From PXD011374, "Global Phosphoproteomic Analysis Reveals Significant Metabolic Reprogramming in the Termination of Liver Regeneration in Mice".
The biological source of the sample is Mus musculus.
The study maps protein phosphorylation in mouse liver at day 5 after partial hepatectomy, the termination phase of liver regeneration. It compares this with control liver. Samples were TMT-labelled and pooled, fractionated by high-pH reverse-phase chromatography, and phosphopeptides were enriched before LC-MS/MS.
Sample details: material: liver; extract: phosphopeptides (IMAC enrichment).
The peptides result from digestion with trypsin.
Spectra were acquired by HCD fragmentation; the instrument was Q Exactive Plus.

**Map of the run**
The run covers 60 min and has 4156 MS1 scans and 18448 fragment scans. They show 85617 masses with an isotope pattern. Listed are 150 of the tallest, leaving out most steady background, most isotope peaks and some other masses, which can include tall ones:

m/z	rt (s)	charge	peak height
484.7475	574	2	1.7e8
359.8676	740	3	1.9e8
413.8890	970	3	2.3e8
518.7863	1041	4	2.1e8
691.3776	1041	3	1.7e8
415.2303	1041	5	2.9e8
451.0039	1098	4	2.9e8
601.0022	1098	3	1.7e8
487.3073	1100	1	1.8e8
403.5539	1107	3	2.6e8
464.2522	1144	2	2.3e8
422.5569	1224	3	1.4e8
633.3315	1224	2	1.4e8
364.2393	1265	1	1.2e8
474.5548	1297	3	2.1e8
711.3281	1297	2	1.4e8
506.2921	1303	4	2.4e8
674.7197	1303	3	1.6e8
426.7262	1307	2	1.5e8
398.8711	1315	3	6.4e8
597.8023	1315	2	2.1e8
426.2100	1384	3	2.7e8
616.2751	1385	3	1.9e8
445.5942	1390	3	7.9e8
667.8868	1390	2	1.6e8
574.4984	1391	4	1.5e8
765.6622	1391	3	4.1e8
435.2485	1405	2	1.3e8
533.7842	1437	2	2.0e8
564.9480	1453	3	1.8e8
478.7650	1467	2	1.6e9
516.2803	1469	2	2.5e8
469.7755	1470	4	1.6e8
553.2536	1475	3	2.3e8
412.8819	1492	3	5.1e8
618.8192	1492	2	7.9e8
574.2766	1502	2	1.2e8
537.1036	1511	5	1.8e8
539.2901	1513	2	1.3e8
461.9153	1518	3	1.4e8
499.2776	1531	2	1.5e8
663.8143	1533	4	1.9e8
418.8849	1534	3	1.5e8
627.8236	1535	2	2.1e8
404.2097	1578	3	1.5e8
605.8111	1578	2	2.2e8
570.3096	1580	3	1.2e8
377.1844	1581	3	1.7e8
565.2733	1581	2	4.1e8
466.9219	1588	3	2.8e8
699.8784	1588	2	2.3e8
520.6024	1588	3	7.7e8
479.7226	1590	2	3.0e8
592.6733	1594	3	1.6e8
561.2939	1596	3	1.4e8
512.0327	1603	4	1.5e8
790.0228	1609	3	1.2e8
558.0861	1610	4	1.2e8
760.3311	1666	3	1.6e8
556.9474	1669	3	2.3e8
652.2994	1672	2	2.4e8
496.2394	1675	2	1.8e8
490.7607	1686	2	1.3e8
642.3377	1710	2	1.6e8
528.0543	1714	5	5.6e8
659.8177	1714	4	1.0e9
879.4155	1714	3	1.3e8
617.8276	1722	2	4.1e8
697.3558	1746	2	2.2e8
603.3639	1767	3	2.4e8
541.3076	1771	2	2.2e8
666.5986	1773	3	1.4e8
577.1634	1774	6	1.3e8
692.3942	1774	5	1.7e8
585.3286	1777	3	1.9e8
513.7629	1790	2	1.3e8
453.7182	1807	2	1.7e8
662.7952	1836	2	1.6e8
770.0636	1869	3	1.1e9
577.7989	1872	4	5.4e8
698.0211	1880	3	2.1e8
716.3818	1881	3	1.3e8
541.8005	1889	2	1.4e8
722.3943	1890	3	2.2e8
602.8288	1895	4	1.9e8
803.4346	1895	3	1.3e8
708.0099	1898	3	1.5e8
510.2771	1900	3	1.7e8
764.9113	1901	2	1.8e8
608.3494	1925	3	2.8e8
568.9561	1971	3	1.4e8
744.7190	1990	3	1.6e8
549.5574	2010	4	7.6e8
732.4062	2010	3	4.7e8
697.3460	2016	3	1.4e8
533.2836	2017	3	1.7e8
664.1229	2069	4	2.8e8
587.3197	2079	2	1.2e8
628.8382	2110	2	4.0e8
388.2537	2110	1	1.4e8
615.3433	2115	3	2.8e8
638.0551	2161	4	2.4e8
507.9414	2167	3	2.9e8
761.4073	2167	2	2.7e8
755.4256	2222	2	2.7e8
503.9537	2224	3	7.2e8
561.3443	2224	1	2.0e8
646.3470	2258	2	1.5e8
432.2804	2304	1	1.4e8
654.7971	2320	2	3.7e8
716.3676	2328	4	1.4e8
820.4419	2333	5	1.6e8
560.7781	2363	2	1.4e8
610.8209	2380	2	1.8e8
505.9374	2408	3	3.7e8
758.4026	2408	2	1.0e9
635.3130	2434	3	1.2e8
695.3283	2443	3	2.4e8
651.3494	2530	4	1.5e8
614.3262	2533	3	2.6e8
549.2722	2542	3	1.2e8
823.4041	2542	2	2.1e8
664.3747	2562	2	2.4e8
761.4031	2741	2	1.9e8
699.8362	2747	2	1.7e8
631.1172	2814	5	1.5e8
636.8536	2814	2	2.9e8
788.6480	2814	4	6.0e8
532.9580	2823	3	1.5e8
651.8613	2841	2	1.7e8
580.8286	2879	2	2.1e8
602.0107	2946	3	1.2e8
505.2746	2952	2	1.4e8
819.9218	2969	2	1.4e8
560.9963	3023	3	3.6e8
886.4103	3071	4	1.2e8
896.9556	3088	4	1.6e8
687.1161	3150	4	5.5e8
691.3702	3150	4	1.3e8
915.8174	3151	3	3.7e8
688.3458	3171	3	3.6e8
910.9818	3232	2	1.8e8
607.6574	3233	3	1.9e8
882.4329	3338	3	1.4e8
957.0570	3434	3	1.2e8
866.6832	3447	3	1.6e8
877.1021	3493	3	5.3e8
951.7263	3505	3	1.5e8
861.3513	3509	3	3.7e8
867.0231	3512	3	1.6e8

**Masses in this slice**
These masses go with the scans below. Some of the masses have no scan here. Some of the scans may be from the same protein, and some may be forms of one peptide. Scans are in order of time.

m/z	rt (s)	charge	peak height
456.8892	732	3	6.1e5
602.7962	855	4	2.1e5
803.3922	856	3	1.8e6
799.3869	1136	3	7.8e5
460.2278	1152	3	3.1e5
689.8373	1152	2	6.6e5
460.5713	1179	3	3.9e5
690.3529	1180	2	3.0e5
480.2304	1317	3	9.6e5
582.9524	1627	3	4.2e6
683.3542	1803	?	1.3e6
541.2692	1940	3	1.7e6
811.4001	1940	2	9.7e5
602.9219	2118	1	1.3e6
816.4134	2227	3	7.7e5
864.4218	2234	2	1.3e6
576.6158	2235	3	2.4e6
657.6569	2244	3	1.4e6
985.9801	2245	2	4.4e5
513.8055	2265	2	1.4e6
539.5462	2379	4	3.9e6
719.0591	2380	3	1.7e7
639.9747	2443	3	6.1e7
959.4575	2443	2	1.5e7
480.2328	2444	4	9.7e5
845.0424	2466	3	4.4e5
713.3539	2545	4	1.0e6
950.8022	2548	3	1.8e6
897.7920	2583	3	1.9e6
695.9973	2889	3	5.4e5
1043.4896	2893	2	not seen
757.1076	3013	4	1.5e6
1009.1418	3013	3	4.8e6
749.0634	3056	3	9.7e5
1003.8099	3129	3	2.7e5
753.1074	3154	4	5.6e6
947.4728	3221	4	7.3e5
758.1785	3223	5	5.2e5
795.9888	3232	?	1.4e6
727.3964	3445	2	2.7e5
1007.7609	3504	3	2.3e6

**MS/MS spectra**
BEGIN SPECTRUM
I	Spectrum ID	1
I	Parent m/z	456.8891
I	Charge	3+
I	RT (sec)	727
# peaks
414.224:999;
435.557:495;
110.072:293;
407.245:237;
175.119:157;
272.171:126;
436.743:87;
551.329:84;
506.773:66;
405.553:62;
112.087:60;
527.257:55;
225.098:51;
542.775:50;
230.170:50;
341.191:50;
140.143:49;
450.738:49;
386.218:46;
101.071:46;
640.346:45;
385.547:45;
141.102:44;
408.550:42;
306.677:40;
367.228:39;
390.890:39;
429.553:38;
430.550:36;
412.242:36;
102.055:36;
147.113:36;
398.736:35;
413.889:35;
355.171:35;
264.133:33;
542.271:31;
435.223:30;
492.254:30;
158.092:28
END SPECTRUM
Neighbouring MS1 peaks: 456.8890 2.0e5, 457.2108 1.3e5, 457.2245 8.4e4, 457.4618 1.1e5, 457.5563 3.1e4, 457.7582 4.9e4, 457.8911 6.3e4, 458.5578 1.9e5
Best candidate: [+229.1629]-RQQEEM[+15.9949]M[+15.9949]R
Confidence: less likely, 30%
Competing matches: anything else - more likely than not, 70%
Source protein: Non-POU domain-containing octamer-binding protein (Nono, Q99K48), if the peptide is right
Peak annotations:
  101.071 immonium Q
  102.055 immonium E
  112.087 immonium R-NH3
  158.092 y1-NH3
  175.119 y1
  230.170 intact tag
  386.218 b4++
  435.557 precursor-CH4SO+++
  450.738 b5++

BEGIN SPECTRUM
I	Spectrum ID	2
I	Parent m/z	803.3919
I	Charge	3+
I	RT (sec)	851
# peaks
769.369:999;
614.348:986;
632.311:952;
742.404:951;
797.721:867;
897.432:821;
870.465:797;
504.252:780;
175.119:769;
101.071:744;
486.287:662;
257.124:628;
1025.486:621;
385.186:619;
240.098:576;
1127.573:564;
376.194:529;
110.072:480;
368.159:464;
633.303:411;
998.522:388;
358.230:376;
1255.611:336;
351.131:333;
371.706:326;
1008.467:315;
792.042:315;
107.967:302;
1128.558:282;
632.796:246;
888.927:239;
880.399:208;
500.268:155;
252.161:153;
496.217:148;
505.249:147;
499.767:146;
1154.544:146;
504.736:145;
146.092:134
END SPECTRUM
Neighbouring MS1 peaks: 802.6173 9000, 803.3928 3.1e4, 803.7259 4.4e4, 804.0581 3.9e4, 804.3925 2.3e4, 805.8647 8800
Best candidate: [+229.1629]-QQQQQQQQQQQHQQSNR selected as M+1
Confidence: highly likely, 90%
Source protein: GRB10-interacting GYF protein 2 (Gigyf2, Q6Y7W8)
Peak annotations:
  101.071 immonium Q
  110.072 immonium H
  175.119 y1
  257.124 int(QQ)
  358.230 b1
  376.194 y3
  385.186 y6++
  486.287 b2
  504.252 y4
  504.736 y8-NH3++
  614.348 b3
  632.311 y5
  632.796 y10-NH3++
  633.303 y10-NH3++ isotope
  742.404 b4
  769.369 y6
  870.465 b5
  880.399 y7-NH3
  897.432 y7
  998.522 b6
  1008.467 y8-NH3
  1025.486 y8

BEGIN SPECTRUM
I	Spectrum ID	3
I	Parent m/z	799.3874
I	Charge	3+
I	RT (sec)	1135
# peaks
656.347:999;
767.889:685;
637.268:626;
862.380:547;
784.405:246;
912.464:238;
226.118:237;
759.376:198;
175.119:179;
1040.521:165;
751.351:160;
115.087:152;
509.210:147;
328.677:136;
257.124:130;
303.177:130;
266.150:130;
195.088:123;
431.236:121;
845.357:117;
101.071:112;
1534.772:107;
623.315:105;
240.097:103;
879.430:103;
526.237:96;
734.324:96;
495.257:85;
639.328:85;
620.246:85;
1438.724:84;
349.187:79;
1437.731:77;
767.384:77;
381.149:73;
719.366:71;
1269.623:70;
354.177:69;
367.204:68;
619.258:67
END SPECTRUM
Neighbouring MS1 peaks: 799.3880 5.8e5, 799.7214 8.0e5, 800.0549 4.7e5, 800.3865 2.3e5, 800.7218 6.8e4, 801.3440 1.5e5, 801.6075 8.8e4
Best candidate: unidentified

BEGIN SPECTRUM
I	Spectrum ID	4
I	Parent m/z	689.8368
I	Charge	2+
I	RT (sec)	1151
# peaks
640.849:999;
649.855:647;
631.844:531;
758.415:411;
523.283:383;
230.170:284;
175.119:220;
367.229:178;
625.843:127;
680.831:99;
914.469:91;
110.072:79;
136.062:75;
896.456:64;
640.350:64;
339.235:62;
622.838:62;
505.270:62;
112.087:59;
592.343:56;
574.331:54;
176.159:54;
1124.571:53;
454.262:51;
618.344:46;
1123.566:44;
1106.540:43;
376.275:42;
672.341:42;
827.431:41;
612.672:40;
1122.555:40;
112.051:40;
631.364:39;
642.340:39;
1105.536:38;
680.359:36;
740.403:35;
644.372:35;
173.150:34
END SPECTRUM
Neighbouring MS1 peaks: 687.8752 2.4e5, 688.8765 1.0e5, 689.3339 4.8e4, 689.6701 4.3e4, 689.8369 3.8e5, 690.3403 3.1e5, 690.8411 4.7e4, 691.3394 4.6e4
Best candidate: [+229.1629]-HSS[+79.9663]PSGTVAAR
Confidence: almost certain, 99%
Source protein: Adenomatous polyposis coli protein (Apc, Q61315)
Peak annotations:
  110.072 immonium H
  112.087 immonium R-NH3
  175.119 y1
  230.170 intact tag
  339.235 a1
  367.229 b1
  454.262 b2
  523.283 b3-H3PO4
  574.331 y6
  640.849 precursor-H3PO4++
  680.831 precursor-H2O++
  740.403 y8-H2O
  758.415 y8
  827.431 y9-H3PO4
  914.469 y10-H3PO4

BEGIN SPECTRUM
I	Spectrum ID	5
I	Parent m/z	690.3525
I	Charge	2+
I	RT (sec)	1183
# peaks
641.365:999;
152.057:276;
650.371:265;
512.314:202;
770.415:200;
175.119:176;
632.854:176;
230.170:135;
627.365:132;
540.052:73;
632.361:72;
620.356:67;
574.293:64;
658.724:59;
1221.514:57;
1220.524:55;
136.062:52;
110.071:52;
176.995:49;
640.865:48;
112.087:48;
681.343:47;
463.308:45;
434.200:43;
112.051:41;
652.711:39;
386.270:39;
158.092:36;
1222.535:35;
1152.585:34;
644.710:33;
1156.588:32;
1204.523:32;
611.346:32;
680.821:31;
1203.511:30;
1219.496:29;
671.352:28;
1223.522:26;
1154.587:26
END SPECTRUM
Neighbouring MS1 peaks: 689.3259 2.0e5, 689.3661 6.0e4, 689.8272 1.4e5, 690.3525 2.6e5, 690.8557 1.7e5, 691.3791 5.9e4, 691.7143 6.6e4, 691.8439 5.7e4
Best candidate: [+229.1629]-RGS[+79.9663]PVPASSGR
Confidence: highly likely, 90%
Source protein: Ribosomal protein S6 kinase alpha-4 (Rps6ka4, Q9Z2B9)
Peak annotations:
  112.087 immonium R-NH3
  158.092 y1-NH3
  175.119 y1
  230.170 intact tag
  386.270 b1
  512.314 b3-H3PO4
  574.293 y6
  641.365 precursor-H3PO4++
  681.343 precursor-H2O++
  770.415 y8

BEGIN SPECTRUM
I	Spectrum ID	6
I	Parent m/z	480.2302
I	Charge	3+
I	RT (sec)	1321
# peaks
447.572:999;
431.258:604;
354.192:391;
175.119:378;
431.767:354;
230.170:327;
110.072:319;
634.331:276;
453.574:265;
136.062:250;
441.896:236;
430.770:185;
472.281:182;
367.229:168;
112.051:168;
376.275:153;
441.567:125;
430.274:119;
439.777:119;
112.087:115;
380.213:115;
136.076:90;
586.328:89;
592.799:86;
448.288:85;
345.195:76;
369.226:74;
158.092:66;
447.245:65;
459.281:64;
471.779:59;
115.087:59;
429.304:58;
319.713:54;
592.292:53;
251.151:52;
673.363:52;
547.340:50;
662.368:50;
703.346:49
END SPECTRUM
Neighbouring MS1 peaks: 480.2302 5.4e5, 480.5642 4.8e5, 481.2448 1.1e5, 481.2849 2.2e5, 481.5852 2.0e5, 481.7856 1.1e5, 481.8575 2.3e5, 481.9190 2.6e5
Best candidate: [+229.1629]-DRHS[+79.9663]PFSQR
Confidence: almost certain, 99%
Source protein: Zinc finger protein 608 (Znf608, Q56A10)
Peak annotations:
  110.072 immonium H
  112.087 immonium R-NH3
  158.092 y1-NH3
  175.119 y1
  230.170 intact tag
  251.151 b2++
  345.195 b1
  354.192 b4-H3PO4++
  447.572 precursor-H3PO4+++
  634.331 y5
  703.346 y6-H3PO4

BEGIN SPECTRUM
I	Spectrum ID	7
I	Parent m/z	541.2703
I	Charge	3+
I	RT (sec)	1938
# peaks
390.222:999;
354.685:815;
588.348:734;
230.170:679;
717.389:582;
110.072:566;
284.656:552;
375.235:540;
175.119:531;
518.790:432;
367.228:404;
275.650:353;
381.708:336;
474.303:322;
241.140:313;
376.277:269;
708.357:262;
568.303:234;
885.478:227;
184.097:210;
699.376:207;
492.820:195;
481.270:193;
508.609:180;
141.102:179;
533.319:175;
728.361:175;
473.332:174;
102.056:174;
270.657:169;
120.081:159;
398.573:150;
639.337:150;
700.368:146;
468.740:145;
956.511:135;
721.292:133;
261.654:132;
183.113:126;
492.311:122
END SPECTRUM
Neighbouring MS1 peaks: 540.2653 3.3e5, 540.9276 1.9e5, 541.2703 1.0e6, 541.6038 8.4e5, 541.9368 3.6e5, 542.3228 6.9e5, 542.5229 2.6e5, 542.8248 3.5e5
Best candidate: [+229.1629]-HNSAS[+79.9663]VENVSLR
Confidence: almost certain, 99%
Source protein: Insulin receptor substrate 2 (Irs2, P81122)
Peak annotations:
  102.056 immonium E
  110.072 immonium H
  175.119 y1
  230.170 intact tag
  241.140 b2++
  275.650 b3-H2O++
  284.656 b3++
  354.685 b5-H3PO4++
  367.228 b1
  375.235 y3
  468.740 b7-H3PO4++
  474.303 y4
  481.270 b2
  508.609 precursor-H3PO4+++
  568.303 b3
  588.348 y5
  639.337 b4
  699.376 y6-H2O
  700.368 y6-NH3
  708.357 b5-H3PO4
  717.389 y6
  885.478 y8-H3PO4
  956.511 y9-H3PO4

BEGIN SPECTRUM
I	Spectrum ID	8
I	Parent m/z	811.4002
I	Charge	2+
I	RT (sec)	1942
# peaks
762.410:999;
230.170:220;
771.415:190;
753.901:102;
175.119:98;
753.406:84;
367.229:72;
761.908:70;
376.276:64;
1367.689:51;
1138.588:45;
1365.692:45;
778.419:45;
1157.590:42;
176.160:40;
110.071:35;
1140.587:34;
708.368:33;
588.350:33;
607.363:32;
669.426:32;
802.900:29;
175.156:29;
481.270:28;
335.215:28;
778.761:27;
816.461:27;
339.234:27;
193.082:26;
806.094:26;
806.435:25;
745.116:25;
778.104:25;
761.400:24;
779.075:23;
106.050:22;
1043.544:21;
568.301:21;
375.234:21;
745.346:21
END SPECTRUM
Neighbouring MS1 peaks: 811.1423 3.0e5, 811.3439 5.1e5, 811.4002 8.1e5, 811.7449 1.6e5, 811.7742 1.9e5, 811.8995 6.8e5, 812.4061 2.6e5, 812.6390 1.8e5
The same neutral mass as scan 7, at another charge and at about the same time. The peaks in common include that scan's b1, b2, b3, y1, y3 and y5.
Best candidate: [+229.1629]-HNSAS[+79.9663]VENVSLR
Confidence: highly likely, 90%
Competing matches: [+229.1629]-HNS[+79.9663]ASVENVSLR - less likely, 10%
Source protein: Insulin receptor substrate 2 (Irs2, P81122)
Peak annotations (best match):
  110.071 immonium H
  175.119 y1
  230.170 intact tag
  339.234 a1
  367.229 b1
  375.234 y3
  481.270 b2
  568.301 b3
  588.350 y5
  708.368 b5-H3PO4
  762.410 precursor-H3PO4++
  816.461 y7
  1043.544 y10-H3PO4
  1157.590 y11-H3PO4

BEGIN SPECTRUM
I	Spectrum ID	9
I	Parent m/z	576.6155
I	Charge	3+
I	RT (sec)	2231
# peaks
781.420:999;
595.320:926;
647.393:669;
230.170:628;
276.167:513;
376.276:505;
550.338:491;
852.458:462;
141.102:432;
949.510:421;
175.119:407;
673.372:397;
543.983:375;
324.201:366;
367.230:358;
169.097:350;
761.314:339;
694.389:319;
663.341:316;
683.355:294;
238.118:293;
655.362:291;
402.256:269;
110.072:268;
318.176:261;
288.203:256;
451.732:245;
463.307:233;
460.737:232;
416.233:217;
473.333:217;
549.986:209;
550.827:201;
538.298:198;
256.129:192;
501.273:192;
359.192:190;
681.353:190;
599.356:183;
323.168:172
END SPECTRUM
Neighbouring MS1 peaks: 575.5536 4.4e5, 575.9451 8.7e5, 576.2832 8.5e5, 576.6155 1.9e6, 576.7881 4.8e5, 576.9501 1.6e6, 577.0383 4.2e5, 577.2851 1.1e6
Best candidate: [+229.1629]-HSS[+79.9663]GTPASVGSLYR
Confidence: about even, 45%
Competing matches: [+229.1629]-HS[+79.9663]SGTPASVGSLYR - less likely, 30%; [+229.1629]-HSSGT[+79.9663]PASVGSLYR - less likely, 25%
Source protein: Chromobox protein homolog 8 (Cbx8, Q9QXV1)
Peak annotations (best match):
  110.072 immonium H
  175.119 y1
  230.170 intact tag
  238.118 int(GTP-H2O)
  256.129 int(GTP)
  367.230 b1
  538.298 y4
  595.320 y5
  681.353 b5-H3PO4
  694.389 y6
  761.314 b5-H2O
  781.420 y7
  852.458 y8
  949.510 y9

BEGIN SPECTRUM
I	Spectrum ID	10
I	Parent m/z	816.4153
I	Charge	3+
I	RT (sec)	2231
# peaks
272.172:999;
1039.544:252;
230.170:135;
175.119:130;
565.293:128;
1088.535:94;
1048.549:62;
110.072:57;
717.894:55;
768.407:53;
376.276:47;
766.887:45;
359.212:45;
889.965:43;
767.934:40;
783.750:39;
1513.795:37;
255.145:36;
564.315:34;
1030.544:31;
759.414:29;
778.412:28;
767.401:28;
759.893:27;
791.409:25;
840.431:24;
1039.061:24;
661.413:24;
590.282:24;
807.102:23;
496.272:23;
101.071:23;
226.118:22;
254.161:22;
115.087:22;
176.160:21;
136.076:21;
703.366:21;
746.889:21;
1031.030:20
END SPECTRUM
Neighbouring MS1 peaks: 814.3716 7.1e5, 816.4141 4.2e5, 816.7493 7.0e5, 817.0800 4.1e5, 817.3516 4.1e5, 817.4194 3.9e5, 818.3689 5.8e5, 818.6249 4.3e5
Best candidate: [+229.1629]-EHS[+79.9663]PSESEK[+229.1629]EVVIADPR
Confidence: more likely than not, 70%
Competing matches: [+229.1629]-EHSPSES[+79.9663]EK[+229.1629]EVVIADPR - less likely, 20%; [+229.1629]-EHSPS[+79.9663]ESEK[+229.1629]EVVIADPR - less likely, 5%
Source protein: Transcriptional repressor NF-X1 (Nfx1, B1AY10)
Peak annotations (best match):
  110.072 immonium H
  175.119 y1
  230.170 intact tag
  254.161 y2-H2O
  255.145 y2-NH3
  272.172 y2
  359.212 b1
  496.272 b2
  565.293 b3-H3PO4
  783.750 precursor-H3PO4+++
  840.431 b11-H3PO4++
  889.965 b12-H3PO4++
  1039.544 b15-H3PO4++
  1088.535 b15++

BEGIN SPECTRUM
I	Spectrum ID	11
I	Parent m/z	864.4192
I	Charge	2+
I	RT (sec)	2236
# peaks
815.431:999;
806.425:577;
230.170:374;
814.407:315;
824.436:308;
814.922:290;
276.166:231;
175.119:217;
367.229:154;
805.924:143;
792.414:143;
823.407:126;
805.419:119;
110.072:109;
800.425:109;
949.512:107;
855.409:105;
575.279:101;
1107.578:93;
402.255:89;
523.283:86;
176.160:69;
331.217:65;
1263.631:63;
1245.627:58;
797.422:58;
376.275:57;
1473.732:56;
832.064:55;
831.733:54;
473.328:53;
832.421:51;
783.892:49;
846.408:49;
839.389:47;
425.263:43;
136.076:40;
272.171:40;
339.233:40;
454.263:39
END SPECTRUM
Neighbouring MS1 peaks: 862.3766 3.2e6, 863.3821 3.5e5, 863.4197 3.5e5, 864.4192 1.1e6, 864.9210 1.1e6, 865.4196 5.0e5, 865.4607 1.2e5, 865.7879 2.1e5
Best candidate: [+229.1629]-HSS[+79.9663]GTPASVGSLYR
Confidence: more likely than not, 80%
Competing matches: [+229.1629]-HS[+79.9663]SGTPASVGSLYR - less likely, 5%
Source protein: Chromobox protein homolog 8 (Cbx8, Q9QXV1)
Peak annotations (best match):
  110.072 immonium H
  136.076 immonium Y
  175.119 y1
  230.170 intact tag
  339.233 a1
  367.229 b1
  454.263 b2
  523.283 b3-H3PO4
  815.431 precursor-H3PO4++
  855.409 precursor-H2O++
  949.512 y9
  1107.578 y11
  1263.631 y13-H3PO4

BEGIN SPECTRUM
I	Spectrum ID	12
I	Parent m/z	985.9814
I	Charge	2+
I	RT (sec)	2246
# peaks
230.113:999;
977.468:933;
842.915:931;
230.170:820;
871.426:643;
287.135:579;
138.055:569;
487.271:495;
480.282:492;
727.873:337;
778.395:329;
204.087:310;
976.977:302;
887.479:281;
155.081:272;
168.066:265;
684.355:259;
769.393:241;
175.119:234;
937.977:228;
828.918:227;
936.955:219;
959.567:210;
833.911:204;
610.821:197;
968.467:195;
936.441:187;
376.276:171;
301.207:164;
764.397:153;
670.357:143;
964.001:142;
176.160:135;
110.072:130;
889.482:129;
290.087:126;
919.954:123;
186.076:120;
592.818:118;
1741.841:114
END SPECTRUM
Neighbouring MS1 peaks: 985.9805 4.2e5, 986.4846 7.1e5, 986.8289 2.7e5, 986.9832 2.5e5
Best candidate: [+229.1629]-AADK[+229.1629]DTC[+57.0215]FSTEGPN
Confidence: almost certain, 99%
Source protein: Albumin (Alb, P07724)
Peak annotations:
  155.081 int(GP)
  230.113 y2
  230.170 intact tag
  287.135 y3
  301.207 b1
  487.271 b3
  610.821 b7++
  684.355 b8++
  727.873 b9++
  769.393 b10-H2O++
  778.395 b10++
  833.911 b11-H2O++
  842.915 b11++
  871.426 b12++
  919.954 b13++
  976.977 precursor-H2O++
  977.468 precursor-NH3++
  1741.841 b12

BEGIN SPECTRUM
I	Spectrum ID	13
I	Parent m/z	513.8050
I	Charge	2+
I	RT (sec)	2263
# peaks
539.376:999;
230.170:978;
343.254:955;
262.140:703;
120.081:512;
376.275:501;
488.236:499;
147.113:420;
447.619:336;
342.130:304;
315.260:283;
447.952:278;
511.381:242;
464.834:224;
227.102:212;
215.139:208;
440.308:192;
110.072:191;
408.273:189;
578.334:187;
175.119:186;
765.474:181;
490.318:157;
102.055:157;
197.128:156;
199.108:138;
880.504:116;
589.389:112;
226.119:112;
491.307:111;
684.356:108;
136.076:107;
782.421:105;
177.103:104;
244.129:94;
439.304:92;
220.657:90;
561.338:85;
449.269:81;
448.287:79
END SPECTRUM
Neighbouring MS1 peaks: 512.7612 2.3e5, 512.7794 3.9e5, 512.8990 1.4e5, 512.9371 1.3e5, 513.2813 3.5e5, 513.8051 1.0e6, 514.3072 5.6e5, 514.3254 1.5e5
Best candidate: no confident match

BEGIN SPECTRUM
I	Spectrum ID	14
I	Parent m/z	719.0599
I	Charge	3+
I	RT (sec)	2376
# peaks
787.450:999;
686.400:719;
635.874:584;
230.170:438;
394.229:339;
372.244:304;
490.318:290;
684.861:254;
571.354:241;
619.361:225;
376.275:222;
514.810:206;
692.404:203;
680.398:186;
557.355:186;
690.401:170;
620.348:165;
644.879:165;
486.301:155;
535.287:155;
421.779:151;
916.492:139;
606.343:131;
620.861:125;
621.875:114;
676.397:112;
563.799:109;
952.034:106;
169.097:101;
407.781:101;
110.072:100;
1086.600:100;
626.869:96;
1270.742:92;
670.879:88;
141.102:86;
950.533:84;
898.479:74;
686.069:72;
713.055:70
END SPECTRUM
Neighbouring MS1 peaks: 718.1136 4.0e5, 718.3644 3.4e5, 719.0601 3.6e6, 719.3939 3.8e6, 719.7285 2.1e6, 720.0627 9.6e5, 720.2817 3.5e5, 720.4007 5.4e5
Best candidate: [+229.1629]-K[+229.1629]SS[+79.9663]VEGLEPAENK[+229.1629]
Confidence: more likely than not, 70%
Competing matches: [+229.1629]-K[+229.1629]S[+79.9663]SVEGLEPAENK[+229.1629] - less likely, 25%
Source protein: Signal recognition particle 14 kDa protein (Srp14, P16254)
Peak annotations (best match):
  141.102 int(PA-CO)
  169.097 int(PA)
  230.170 intact tag
  372.244 b3-H3PO4++
  376.275 y1
  394.229 y5++
  421.779 b4-H3PO4++
  486.301 b5-H3PO4++
  490.318 y2
  514.810 b6-H3PO4++
  535.287 b5++
  563.799 b6++
  571.354 b7-H3PO4++
  619.361 y3
  635.874 b8-H3PO4++
  684.861 b8++
  686.400 precursor-H3PO4+++
  690.401 y4
  713.055 precursor-H2O+++
  787.450 y5
  898.479 y6-H2O
  916.492 y6
  1086.600 y8
  1270.742 b8-H3PO4

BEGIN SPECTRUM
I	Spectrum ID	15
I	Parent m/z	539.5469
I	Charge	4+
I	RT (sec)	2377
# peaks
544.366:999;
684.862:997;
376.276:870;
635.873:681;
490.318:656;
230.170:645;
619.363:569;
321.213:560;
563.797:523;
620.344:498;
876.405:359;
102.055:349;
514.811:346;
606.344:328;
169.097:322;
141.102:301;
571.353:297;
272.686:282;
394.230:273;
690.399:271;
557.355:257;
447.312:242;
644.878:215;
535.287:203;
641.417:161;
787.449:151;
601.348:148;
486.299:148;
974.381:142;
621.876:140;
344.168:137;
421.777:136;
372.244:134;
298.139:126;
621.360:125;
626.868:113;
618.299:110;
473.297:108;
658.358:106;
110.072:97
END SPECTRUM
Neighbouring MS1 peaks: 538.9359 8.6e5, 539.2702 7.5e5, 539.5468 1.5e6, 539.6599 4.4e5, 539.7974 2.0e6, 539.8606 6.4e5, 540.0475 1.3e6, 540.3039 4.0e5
Best candidate: [+229.1629]-K[+229.1629]SS[+79.9663]VEGLEPAENK[+229.1629]
Confidence: more likely than not, 65%
Competing matches: [+229.1629]-K[+229.1629]S[+79.9663]SVEGLEPAENK[+229.1629] - less likely, 35%
Source protein: Signal recognition particle 14 kDa protein (Srp14, P16254)
Peak annotations (best match):
  102.055 immonium E
  141.102 int(PA-CO)
  169.097 int(PA)
  230.170 intact tag
  298.139 int(EPA)
  372.244 b3-H3PO4++
  376.276 y1
  394.230 y5++
  421.777 b4-H3PO4++
  473.297 y2-NH3
  486.299 b5-H3PO4++
  490.318 y2
  514.811 b6-H3PO4++
  535.287 b5++
  563.797 b6++
  571.353 b7-H3PO4++
  601.348 y3-H2O
  619.363 y3
  620.344 b7++
  635.873 b8-H3PO4++
  684.862 b8++
  690.399 y4
  787.449 y5

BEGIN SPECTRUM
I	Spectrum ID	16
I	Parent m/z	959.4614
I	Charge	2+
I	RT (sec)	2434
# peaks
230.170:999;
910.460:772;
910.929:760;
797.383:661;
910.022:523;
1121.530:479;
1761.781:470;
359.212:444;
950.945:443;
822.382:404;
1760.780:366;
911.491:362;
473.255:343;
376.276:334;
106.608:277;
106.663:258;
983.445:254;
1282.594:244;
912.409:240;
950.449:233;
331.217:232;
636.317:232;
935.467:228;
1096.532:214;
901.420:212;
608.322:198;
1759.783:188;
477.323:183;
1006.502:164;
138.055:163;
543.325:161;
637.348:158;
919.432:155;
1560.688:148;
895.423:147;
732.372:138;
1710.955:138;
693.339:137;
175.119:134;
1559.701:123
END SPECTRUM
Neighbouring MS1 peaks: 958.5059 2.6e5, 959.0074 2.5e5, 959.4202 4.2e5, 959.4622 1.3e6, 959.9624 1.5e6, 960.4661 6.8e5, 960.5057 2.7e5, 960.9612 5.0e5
Best candidate: [+229.1629]-ENYGELADC[+57.0215]C[+57.0215]TK[+229.1629]
Confidence: almost certain, 99%
Source protein: Albumin (Alb, P07724)
Peak annotations:
  230.170 intact tag
  331.217 a1
  359.212 b1
  376.276 y1
  473.255 b2
  477.323 y2
  608.322 a3
  636.317 b3
  637.348 y3
  693.339 b4
  797.383 y4
  822.382 b5
  912.409 y5
  935.467 b6
  950.449 precursor-H2O++
  950.945 precursor-NH3++
  983.445 y6
  1006.502 b7
  1096.532 y7
  1121.530 b8
  1282.594 y9
  1559.701 y11

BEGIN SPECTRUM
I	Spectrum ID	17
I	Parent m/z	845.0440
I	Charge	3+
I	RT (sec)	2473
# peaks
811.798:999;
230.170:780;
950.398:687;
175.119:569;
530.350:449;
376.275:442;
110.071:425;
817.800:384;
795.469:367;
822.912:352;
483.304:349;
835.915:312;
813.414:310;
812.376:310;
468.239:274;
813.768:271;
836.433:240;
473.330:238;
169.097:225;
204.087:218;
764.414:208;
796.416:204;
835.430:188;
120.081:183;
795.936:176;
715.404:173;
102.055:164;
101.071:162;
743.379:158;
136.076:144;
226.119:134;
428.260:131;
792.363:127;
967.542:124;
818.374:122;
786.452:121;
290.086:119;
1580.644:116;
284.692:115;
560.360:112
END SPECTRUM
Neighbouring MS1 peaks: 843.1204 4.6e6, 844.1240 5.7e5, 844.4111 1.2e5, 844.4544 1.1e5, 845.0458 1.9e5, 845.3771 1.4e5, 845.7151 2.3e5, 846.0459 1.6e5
Best candidate: [+229.1629]-LRS[+79.9663]WTPASSC[+57.0215]QPSSC[+57.0215]QTDR
Confidence: about even, 60%
Competing matches: [+229.1629]-LRSWT[+79.9663]PASSC[+57.0215]QPSSC[+57.0215]QTDR - less likely, 25%
Source protein: Microtubule-associated serine/threonine-protein kinase 3 (Mast3, Q3U214)
Peak annotations (best match):
  101.071 immonium Q
  175.119 y1
  230.170 intact tag
  284.692 b3-H3PO4++
  428.260 b5-H3PO4++
  468.239 b5-H2O++
  743.379 b11-H3PO4++
  792.363 b11++
  812.376 precursor-H3PO4+++
  835.430 b13-H3PO4++
  950.398 y8
  1580.644 y14

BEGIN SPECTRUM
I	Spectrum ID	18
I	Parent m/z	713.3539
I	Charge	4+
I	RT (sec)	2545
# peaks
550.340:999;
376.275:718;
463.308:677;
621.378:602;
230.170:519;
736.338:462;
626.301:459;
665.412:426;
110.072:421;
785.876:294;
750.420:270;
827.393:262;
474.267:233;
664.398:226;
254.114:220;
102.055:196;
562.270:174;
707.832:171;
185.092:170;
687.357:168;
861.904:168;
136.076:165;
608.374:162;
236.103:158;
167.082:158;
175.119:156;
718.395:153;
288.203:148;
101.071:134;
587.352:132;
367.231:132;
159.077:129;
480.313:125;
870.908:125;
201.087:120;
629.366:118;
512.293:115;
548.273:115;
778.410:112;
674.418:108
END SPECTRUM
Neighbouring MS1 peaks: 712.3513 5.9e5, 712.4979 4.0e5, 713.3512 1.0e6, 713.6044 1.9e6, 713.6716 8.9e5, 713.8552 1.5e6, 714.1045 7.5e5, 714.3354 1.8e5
Best candidate: [+229.1629]-RQDS[+79.9663]DLVQYGVTSPSSAEASSK[+229.1629]
Confidence: almost certain, 99%
Source protein: Chromobox protein homolog 8 (Cbx8, Q9QXV1)
Peak annotations:
  101.071 immonium Q
  102.055 immonium E
  136.076 immonium Y
  159.077 int(SA)
  167.082 int(SP-H2O)
  185.092 int(SP)
  201.087 int(AE)
  230.170 intact tag
  376.275 y1
  463.308 y2
  550.340 y3
  562.270 b7++
  621.378 y4
  626.301 b8++
  687.357 b10-H3PO4++
  707.832 b9++
  736.338 b10++
  750.420 y5
  785.876 b11++
  827.393 b12-H2O++
  870.908 b13-H2O++

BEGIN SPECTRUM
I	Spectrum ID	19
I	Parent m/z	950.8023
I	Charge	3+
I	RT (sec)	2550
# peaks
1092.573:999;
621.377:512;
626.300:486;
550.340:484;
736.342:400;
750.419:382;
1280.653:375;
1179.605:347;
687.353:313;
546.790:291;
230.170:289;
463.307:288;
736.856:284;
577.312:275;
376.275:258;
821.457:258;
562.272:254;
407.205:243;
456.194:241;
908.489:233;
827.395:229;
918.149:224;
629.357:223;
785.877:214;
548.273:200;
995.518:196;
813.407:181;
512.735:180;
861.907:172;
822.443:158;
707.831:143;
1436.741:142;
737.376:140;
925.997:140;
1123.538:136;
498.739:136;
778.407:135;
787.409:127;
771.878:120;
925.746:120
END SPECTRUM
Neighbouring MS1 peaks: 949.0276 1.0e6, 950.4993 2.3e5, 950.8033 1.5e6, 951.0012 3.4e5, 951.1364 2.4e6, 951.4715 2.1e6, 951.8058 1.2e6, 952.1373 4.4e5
Same neutral mass as scan 18, at another charge and at about the same time. Recurring here: scan 18's b9++, b10++, b11++, y1, y2, y3, y4 and y5.
Best candidate: [+229.1629]-RQDS[+79.9663]DLVQYGVTSPSSAEASSK[+229.1629]
Confidence: almost certain, 99%
Source protein: Chromobox protein homolog 8 (Cbx8, Q9QXV1)
Peak annotations:
  230.170 intact tag
  376.275 y1
  407.205 b5-H3PO4++
  456.194 b5++
  463.307 y2
  512.735 b6++
  546.790 y9++
  550.340 y3
  562.272 b7++
  577.312 b8-H3PO4++
  621.377 y4
  626.300 b8++
  629.357 b3
  687.353 b10-H3PO4++
  707.831 b9++
  736.342 b10++
  750.419 y5
  785.877 b11++
  787.409 b12-H3PO4++
  813.407 b5-H3PO4
  821.457 y6
  827.395 b12-H2O++
  908.489 y7
  918.149 precursor-H3PO4+++
  995.518 y8
  1092.573 y9
  1123.538 b7
  1179.605 y10
  1280.653 y11
  1436.741 y13

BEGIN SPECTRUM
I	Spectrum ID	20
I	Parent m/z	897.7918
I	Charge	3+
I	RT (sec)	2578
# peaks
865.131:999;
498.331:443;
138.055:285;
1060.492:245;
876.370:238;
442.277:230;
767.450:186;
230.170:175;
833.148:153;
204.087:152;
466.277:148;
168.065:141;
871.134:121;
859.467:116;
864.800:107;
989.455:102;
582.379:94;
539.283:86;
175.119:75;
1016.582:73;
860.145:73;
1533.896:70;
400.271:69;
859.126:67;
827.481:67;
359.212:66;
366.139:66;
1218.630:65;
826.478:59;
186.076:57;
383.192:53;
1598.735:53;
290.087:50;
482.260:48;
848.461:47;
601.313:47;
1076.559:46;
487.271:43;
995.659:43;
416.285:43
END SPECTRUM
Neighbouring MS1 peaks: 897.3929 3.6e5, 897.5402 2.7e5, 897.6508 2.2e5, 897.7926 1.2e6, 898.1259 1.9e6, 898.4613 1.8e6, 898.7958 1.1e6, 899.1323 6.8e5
Best candidate: [+229.1629]-EQNC[+57.0215]DLAPSGEVS[+79.9663]PVK[+229.1629]PLGR
Confidence: almost certain, 98%
Source protein: Microprocessor complex subunit DGCR8 (Dgcr8, Q9EQM6)
Peak annotations:
  175.119 y1
  230.170 intact tag
  359.212 b1
  400.271 y5++
  442.277 y4
  487.271 b2
  498.331 y7++
  582.379 y9-H3PO4++
  601.313 b3
  767.450 y13-H3PO4++
  865.131 precursor-H3PO4+++
  876.370 b5
  989.455 b6
  995.659 y7
  1060.492 b7
  1076.559 b16-H3PO4++
  1533.896 y13-H3PO4
  1598.735 b13-H3PO4

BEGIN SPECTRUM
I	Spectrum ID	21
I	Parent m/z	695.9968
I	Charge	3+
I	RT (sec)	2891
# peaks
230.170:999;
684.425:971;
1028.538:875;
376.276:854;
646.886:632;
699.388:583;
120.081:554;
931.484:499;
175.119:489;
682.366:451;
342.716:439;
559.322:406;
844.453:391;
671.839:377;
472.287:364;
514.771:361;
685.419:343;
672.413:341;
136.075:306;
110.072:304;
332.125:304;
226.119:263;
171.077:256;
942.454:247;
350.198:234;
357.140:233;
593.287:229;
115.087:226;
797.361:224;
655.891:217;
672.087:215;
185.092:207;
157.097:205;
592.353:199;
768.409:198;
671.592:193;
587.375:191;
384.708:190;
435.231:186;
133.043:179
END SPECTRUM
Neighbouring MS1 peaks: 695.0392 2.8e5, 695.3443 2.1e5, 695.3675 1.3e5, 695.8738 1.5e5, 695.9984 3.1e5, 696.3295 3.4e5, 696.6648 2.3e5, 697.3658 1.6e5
Best candidate: [+229.1629]-ALS[+79.9663]TDC[+57.0215]TPSGDLSPLSR
Confidence: more likely than not, 80%
Competing matches: [+229.1629]-ALST[+79.9663]DC[+57.0215]TPSGDLSPLSR - less likely, 20%
Source protein: Arf-GAP with GTPase, ANK repeat and PH domain-containing protein 2 (Agap2, Q3UHD9)
Peak annotations (best match):
  133.043 immonium C(cam)
  175.119 y1
  230.170 intact tag
  357.140 int(PSGD)
  472.287 y4
  514.771 y10++
  559.322 y5
  699.388 b5-H3PO4
  797.361 b5
  844.453 y8
  931.484 y9
  1028.538 y10

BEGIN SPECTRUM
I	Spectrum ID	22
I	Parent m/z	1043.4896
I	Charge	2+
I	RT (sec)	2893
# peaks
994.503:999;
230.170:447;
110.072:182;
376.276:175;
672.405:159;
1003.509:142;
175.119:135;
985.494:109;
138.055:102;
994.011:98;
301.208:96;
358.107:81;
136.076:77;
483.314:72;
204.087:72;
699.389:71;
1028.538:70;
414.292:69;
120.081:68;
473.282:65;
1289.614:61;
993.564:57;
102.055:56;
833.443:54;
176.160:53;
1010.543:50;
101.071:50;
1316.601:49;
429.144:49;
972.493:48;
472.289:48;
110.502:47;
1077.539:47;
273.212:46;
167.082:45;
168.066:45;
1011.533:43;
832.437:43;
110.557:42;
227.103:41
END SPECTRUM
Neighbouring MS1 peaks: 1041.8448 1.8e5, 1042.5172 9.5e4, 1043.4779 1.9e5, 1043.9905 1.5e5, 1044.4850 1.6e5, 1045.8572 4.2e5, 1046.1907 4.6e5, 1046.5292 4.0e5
Best candidate: [+229.1629]-ALS[+79.9663]TDC[+57.0215]TPSGDLSPLSR
Confidence: highly likely, 85%
Competing matches: [+229.1629]-ALST[+79.9663]DC[+57.0215]TPSGDLSPLSR - less likely, 10%
Source protein: Arf-GAP with GTPase, ANK repeat and PH domain-containing protein 2 (Agap2, Q3UHD9)
Peak annotations (best match):
  175.119 y1
  230.170 intact tag
  273.212 a1
  301.208 b1
  414.292 b2
  472.289 y4
  483.314 b3-H3PO4
  672.405 y6
  699.389 b5-H3PO4
  994.503 precursor-H3PO4++
  1028.538 y10
  1289.614 y12
  1316.601 b11-H3PO4

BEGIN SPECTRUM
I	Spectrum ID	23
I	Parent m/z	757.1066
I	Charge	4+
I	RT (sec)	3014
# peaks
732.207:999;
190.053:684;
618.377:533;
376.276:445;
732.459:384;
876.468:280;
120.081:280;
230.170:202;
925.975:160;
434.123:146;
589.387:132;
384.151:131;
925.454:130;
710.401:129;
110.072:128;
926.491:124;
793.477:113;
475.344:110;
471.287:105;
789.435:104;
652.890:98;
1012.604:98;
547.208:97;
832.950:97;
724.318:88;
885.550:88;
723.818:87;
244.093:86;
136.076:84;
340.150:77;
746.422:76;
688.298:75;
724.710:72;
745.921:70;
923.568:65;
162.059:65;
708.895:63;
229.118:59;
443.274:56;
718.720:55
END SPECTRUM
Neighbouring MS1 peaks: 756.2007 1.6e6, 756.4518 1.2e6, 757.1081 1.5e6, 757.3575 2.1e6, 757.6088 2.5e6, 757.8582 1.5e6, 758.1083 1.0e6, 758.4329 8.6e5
Best candidate: [+42.0106]-M[+15.9949]EDIDQSSLVSSSADS[+79.9663]PPRPPPAFK[+229.1629]
Confidence: almost certain, 99%
Source protein: Reticulon-4 (Rtn4, Q99P72)
Peak annotations:
  120.081 immonium F
  162.059 a1
  190.053 b1
  229.118 int(DI)
  230.170 intact tag
  244.093 int(DQ)
  376.276 y1
  434.123 b3
  443.274 y6++
  547.208 b4
  618.377 y9++
  652.890 y10-H3PO4++
  710.401 y11-H3PO4++
  745.921 y12-H3PO4++
  746.422 y12-H3PO4++ isotope
  789.435 y13-H3PO4++
  832.950 y14-H3PO4++
  876.468 y15-H3PO4++
  925.454 y15++

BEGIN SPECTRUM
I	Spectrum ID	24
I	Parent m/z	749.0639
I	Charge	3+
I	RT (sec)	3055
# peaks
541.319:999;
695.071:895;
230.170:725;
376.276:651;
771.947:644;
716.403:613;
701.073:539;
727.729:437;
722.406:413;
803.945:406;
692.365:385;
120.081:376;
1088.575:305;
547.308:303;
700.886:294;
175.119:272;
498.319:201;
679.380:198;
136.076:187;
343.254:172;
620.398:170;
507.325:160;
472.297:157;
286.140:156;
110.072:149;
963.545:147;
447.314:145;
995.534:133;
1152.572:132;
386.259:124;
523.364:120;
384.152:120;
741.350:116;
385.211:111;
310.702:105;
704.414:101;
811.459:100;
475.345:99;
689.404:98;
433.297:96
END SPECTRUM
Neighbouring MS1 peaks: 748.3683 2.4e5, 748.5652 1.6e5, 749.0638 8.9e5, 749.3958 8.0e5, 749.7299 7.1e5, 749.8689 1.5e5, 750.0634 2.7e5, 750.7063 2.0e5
Best candidate: [+229.1629]-LES[+79.9663]PK[+229.1629]PVESFASM[+15.9949]LR
Confidence: highly likely, 90%
Source protein: Small ribosomal subunit protein bS1m (Mrps28, Q9CY16)
Peak annotations:
  120.081 immonium F
  175.119 y1
  230.170 intact tag
  343.254 b1
  472.297 b2
  498.319 b5-H3PO4++
  541.319 b3-H3PO4
  547.308 b5++
  700.886 b8-H2O++
  704.414 b9-H3PO4++
  716.403 precursor-H3PO4+++
  727.729 precursor-CH4SO+++
  771.947 y12-CH4SO++
  803.945 y12++
  1088.575 y10-CH4SO
  1152.572 y10

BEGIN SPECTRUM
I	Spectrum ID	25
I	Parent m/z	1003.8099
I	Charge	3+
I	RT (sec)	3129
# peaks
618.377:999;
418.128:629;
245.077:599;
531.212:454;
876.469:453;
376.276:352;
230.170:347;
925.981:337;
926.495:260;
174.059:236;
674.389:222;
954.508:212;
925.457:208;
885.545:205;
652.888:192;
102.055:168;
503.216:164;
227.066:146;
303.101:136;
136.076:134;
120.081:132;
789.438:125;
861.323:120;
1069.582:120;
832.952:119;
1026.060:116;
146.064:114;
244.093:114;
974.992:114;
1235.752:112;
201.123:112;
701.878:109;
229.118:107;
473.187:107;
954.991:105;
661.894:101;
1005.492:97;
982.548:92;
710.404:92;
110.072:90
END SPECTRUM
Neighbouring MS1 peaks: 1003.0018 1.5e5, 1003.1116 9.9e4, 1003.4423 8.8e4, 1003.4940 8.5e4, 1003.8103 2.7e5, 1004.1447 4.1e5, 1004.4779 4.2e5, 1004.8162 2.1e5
Against scan 23, the neutral mass is about 15.99 Da lighter. The peaks in common include that scan's y1, y9++ and y15++. Shifted by that mass: that scan's b1 to 174.059, b3 to 418.128, b4 to 531.212.
Best candidate: [+42.0106]-MEDIDQSSLVSSSADS[+79.9663]PPRPPPAFK[+229.1629]
Confidence: almost certain, 99%
Source protein: Reticulon-4 (Rtn4, Q99P72)
Peak annotations:
  102.055 immonium E
  120.081 immonium F
  146.064 a1
  174.059 b1
  201.123 int(SL)
  227.066 int(ED-H2O)
  229.118 int(DI)
  230.170 intact tag
  244.093 int(DQ)
  245.077 int(ED)
  303.101 b2
  376.276 y1
  418.128 b3
  473.187 int(EDID)
  503.216 a4
  531.212 b4
  618.377 y9++
  652.888 y10-H3PO4++
  701.878 y10++
  710.404 y11-H3PO4++
  789.438 y13-H3PO4++
  832.952 y14-H3PO4++
  861.323 b7
  876.469 y15-H3PO4++
  885.545 y6
  925.457 y15++
  974.992 y16++
  982.548 y17-H3PO4++
  1026.060 y18-H3PO4++
  1069.582 y19-H3PO4++
  1235.752 y9

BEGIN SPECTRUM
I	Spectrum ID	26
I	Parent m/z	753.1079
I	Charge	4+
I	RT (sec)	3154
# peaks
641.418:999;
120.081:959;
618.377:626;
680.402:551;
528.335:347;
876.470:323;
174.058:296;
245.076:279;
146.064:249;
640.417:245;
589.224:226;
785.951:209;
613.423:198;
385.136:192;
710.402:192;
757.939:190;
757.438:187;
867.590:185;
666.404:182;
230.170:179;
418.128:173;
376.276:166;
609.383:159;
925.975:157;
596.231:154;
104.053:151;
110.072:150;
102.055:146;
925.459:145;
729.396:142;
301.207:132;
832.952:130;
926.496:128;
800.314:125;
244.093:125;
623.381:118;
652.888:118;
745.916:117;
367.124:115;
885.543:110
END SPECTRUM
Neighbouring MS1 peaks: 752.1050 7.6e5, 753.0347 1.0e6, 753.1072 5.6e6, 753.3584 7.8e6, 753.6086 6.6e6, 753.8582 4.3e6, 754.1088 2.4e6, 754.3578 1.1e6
The same neutral mass as scan 25, at another charge and at about the same time. Shared peaks include that scan's b1, b3, y1, y6, y9++ and y15++.
Best candidate: [+42.0106]-MEDIDQSSLVSSSADS[+79.9663]PPRPPPAFK[+229.1629]
Confidence: highly likely, 90%
Source protein: Reticulon-4 (Rtn4, Q99P72)
Peak annotations:
  102.055 immonium E
  104.053 immonium M
  120.081 immonium F
  146.064 a1
  174.058 b1
  230.170 intact tag
  376.276 y1
  418.128 b3
  618.377 y9++
  652.888 y10-H3PO4++
  710.402 y11-H3PO4++
  745.916 y12-H3PO4++
  832.952 y14-H3PO4++
  876.470 y15-H3PO4++
  885.543 y6
  925.459 y15++

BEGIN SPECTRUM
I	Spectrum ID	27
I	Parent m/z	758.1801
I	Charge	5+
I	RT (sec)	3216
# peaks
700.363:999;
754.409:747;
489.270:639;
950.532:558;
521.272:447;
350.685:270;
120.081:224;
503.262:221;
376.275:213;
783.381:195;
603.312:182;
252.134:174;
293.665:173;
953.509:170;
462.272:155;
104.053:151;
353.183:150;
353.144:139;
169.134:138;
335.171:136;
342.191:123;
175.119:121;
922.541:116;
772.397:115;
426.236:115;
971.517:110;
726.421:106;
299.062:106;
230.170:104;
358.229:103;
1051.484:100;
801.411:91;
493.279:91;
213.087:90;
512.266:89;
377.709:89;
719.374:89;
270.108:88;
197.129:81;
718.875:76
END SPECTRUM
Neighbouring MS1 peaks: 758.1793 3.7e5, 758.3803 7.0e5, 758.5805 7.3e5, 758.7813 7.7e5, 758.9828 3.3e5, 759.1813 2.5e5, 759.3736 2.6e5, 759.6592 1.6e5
Best candidate: [+229.1629]-GAMPPAPVPPGTPAPPGPATMMPDGTLGLT[+79.9663]PPTTER
Confidence: about even, 40%
Competing matches: [+229.1629]-GAMPPAPVPPGTPAPPGPATMMPDGT[+79.9663]LGLTPPTTER - less likely, 35%; [+229.1629]-GAMPPAPVPPGT[+79.9663]PAPPGPATMMPDGTLGLTPPTTER - less likely, 10%
Source protein: Non-POU domain-containing octamer-binding protein (Nono, Q99K48)
Peak annotations (best match):
  104.053 immonium M
  169.134 int(PV-CO)
  175.119 y1
  197.129 int(PV)
  213.087 int(PD)
  230.170 intact tag
  252.134 int(PPG)
  270.108 int(PDG)
  350.685 y6++
  353.183 int(PPGT)
  358.229 b2
  462.272 int(PPAPV)
  489.270 b3
  521.272 int(PPGTPA)
  603.312 y5
  700.363 y6
  718.875 y14-H3PO4++
  719.374 y14-H3PO4++ isotope
  726.421 a6
  754.409 b6
  922.541 a8
  950.532 b8
  953.509 y9-H3PO4
  1051.484 y9

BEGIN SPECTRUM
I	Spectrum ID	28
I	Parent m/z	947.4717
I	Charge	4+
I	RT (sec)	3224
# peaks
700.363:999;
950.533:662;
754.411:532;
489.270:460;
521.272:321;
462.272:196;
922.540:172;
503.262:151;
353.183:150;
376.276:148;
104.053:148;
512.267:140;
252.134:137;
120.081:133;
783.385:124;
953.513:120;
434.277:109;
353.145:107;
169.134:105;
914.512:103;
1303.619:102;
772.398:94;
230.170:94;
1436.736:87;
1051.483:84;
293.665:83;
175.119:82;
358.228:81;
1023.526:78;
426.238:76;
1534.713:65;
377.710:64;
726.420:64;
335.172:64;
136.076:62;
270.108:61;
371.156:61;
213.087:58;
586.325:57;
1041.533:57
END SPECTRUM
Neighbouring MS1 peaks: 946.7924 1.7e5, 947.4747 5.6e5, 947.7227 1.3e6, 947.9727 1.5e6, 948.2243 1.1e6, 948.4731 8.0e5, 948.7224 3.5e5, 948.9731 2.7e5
Best candidate: [+229.1629]-GAMPPAPVPPGTPAPPGPATMMPDGTLGLT[+79.9663]PPTTER
Confidence: highly likely, 90%
Source protein: Non-POU domain-containing octamer-binding protein (Nono, Q99K48)
Peak annotations:
  104.053 immonium M
  175.119 y1
  213.087 int(PD)
  230.170 intact tag
  252.134 int(PPG)
  270.108 int(PDG)
  353.183 int(PPGT)
  358.228 b2
  371.156 int(PDGT)
  462.272 int(PPAPV)
  489.270 b3
  521.272 int(PPGTPA)
  586.325 b4
  700.363 y6
  726.420 a6
  754.411 b6
  922.540 a8
  950.533 b8
  953.513 y9-H3PO4
  1051.483 y9
  1436.736 y14-H3PO4
  1534.713 y14

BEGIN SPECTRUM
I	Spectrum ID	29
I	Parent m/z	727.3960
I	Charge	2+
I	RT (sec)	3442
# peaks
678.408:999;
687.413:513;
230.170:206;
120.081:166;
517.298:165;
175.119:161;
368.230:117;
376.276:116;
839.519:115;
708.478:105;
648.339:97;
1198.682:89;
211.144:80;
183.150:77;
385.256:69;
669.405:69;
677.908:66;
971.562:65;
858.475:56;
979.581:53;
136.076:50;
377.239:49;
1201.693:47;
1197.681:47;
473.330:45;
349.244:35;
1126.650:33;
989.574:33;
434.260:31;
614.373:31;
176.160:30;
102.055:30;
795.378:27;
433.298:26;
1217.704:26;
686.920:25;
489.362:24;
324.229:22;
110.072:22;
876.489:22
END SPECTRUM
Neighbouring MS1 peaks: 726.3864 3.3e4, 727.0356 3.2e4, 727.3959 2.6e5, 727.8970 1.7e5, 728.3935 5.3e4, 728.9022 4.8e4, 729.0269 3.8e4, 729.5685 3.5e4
Best candidate: [+229.1629]-FGT[+79.9663]MPLLPIR
Confidence: almost certain, 99%
Source protein: Arf-GAP with Rho-GAP domain, ANK repeat and PH domain-containing protein 3 (Arap3, Q8R5G7)
Peak annotations:
  120.081 immonium F
  175.119 y1
  183.150 int(PL-CO)
  211.144 int(PL)
  230.170 intact tag
  324.229 int(PLL)
  349.244 a1
  368.230 y3-NH3
  377.239 b1
  385.256 y3
  434.260 b2
  517.298 b3-H3PO4
  648.339 b4-H3PO4
  678.408 precursor-H3PO4++
  708.478 y6
  839.519 y7
  858.475 b6-H3PO4
  971.562 b7-H3PO4
  979.581 y9-H3PO4

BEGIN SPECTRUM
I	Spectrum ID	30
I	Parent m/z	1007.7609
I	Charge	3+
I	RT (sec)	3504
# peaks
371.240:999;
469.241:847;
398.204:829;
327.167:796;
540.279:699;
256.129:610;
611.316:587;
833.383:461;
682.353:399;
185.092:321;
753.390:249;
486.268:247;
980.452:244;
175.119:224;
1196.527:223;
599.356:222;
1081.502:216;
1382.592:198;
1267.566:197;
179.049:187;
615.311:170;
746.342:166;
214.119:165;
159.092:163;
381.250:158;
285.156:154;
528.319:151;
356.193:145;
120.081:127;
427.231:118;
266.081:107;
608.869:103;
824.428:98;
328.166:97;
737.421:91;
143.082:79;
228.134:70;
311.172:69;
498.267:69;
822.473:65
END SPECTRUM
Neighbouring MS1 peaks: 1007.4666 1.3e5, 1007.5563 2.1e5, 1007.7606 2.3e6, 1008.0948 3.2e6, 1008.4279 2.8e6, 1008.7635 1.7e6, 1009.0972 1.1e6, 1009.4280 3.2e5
Best candidate: no reliable match

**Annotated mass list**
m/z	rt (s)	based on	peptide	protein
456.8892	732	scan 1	[+229.1629]-RQQEEM[+15.9949]M[+15.9949]R (only a guess)	Nono, if the peptide is right
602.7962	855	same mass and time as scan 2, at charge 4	[+229.1629]-QQQQQQQQQQQHQQSNR selected as M+1	Gigyf2
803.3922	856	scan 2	[+229.1629]-QQQQQQQQQQQHQQSNR selected as M+1	Gigyf2
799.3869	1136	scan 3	unknown	-
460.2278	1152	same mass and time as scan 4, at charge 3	[+229.1629]-HSS[+79.9663]PSGTVAAR	Apc
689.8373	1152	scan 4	[+229.1629]-HSS[+79.9663]PSGTVAAR	Apc
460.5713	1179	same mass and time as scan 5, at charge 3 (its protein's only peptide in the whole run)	[+229.1629]-RGS[+79.9663]PVPASSGR	Rps6ka4 (rests on one peptide)
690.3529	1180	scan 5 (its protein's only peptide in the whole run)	[+229.1629]-RGS[+79.9663]PVPASSGR	Rps6ka4 (rests on one peptide)
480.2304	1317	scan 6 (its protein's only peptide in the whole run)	[+229.1629]-DRHS[+79.9663]PFSQR	Znf608 (rests on one peptide)
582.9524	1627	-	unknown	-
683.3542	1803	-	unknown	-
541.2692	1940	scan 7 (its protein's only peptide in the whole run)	[+229.1629]-HNSAS[+79.9663]VENVSLR	Irs2 (rests on one peptide)
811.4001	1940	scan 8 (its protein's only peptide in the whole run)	[+229.1629]-HNSAS[+79.9663]VENVSLR (site uncertain)	Irs2 (rests on one peptide)
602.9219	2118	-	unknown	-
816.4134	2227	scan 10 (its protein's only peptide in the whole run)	[+229.1629]-EHS[+79.9663]PSESEK[+229.1629]EVVIADPR (site uncertain)	Nfx1 (rests on one peptide)
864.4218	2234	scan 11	[+229.1629]-HSS[+79.9663]GTPASVGSLYR (site uncertain)	Cbx8
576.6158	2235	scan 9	[+229.1629]-HSS[+79.9663]GTPASVGSLYR (site uncertain)	Cbx8
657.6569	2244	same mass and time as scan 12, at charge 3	[+229.1629]-AADK[+229.1629]DTC[+57.0215]FSTEGPN	Alb
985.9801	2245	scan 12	[+229.1629]-AADK[+229.1629]DTC[+57.0215]FSTEGPN	Alb
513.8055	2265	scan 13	unknown	-
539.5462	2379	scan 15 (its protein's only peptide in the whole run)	[+229.1629]-K[+229.1629]SS[+79.9663]VEGLEPAENK[+229.1629] (site uncertain)	Srp14 (rests on one peptide)
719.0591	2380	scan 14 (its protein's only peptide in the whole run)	[+229.1629]-K[+229.1629]SS[+79.9663]VEGLEPAENK[+229.1629] (site uncertain)	Srp14 (rests on one peptide)
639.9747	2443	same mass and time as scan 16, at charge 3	[+229.1629]-ENYGELADC[+57.0215]C[+57.0215]TK[+229.1629]	Alb
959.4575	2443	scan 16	[+229.1629]-ENYGELADC[+57.0215]C[+57.0215]TK[+229.1629]	Alb
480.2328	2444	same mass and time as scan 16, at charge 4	[+229.1629]-ENYGELADC[+57.0215]C[+57.0215]TK[+229.1629]	Alb
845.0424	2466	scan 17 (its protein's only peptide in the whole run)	[+229.1629]-LRS[+79.9663]WTPASSC[+57.0215]QPSSC[+57.0215]QTDR (site uncertain)	Mast3 (rests on one peptide)
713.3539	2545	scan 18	[+229.1629]-RQDS[+79.9663]DLVQYGVTSPSSAEASSK[+229.1629]	Cbx8
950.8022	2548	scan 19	[+229.1629]-RQDS[+79.9663]DLVQYGVTSPSSAEASSK[+229.1629]	Cbx8
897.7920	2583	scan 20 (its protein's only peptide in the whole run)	[+229.1629]-EQNC[+57.0215]DLAPSGEVS[+79.9663]PVK[+229.1629]PLGR	Dgcr8 (rests on one peptide)
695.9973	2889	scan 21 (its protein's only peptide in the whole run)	[+229.1629]-ALS[+79.9663]TDC[+57.0215]TPSGDLSPLSR (site uncertain)	Agap2 (rests on one peptide)
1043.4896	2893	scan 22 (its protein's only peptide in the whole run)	[+229.1629]-ALS[+79.9663]TDC[+57.0215]TPSGDLSPLSR (site uncertain)	Agap2 (rests on one peptide)
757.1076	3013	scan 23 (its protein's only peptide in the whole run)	[+42.0106]-M[+15.9949]EDIDQSSLVSSSADS[+79.9663]PPRPPPAFK[+229.1629]	Rtn4 (rests on one peptide)
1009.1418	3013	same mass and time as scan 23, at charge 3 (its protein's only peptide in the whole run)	[+42.0106]-M[+15.9949]EDIDQSSLVSSSADS[+79.9663]PPRPPPAFK[+229.1629]	Rtn4 (rests on one peptide)
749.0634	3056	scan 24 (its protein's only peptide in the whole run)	[+229.1629]-LES[+79.9663]PK[+229.1629]PVESFASM[+15.9949]LR	Mrps28 (rests on one peptide)
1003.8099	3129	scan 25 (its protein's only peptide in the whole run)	[+42.0106]-MEDIDQSSLVSSSADS[+79.9663]PPRPPPAFK[+229.1629]	Rtn4 (rests on one peptide)
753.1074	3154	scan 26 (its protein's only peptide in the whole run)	[+42.0106]-MEDIDQSSLVSSSADS[+79.9663]PPRPPPAFK[+229.1629]	Rtn4 (rests on one peptide)
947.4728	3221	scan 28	[+229.1629]-GAMPPAPVPPGTPAPPGPATMMPDGTLGLT[+79.9663]PPTTER	Nono
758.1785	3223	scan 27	[+229.1629]-GAMPPAPVPPGTPAPPGPATMMPDGTLGLT[+79.9663]PPTTER (site uncertain)	Nono
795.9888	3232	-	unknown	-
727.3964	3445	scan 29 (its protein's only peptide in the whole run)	[+229.1629]-FGT[+79.9663]MPLLPIR	Arap3 (rests on one peptide)
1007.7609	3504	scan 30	unknown	-

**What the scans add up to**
- Scans 9, 11, 18 and 19: 2 peptides of Chromobox protein homolog 8 (Cbx8, Q9QXV1). These scans cover residues 226-247 and 282-295 of its 362 residues.
- Scans 12 and 16: 2 peptides of Albumin (Alb, P07724). These scans cover residues 106-117 and 585-598 of its 608 residues.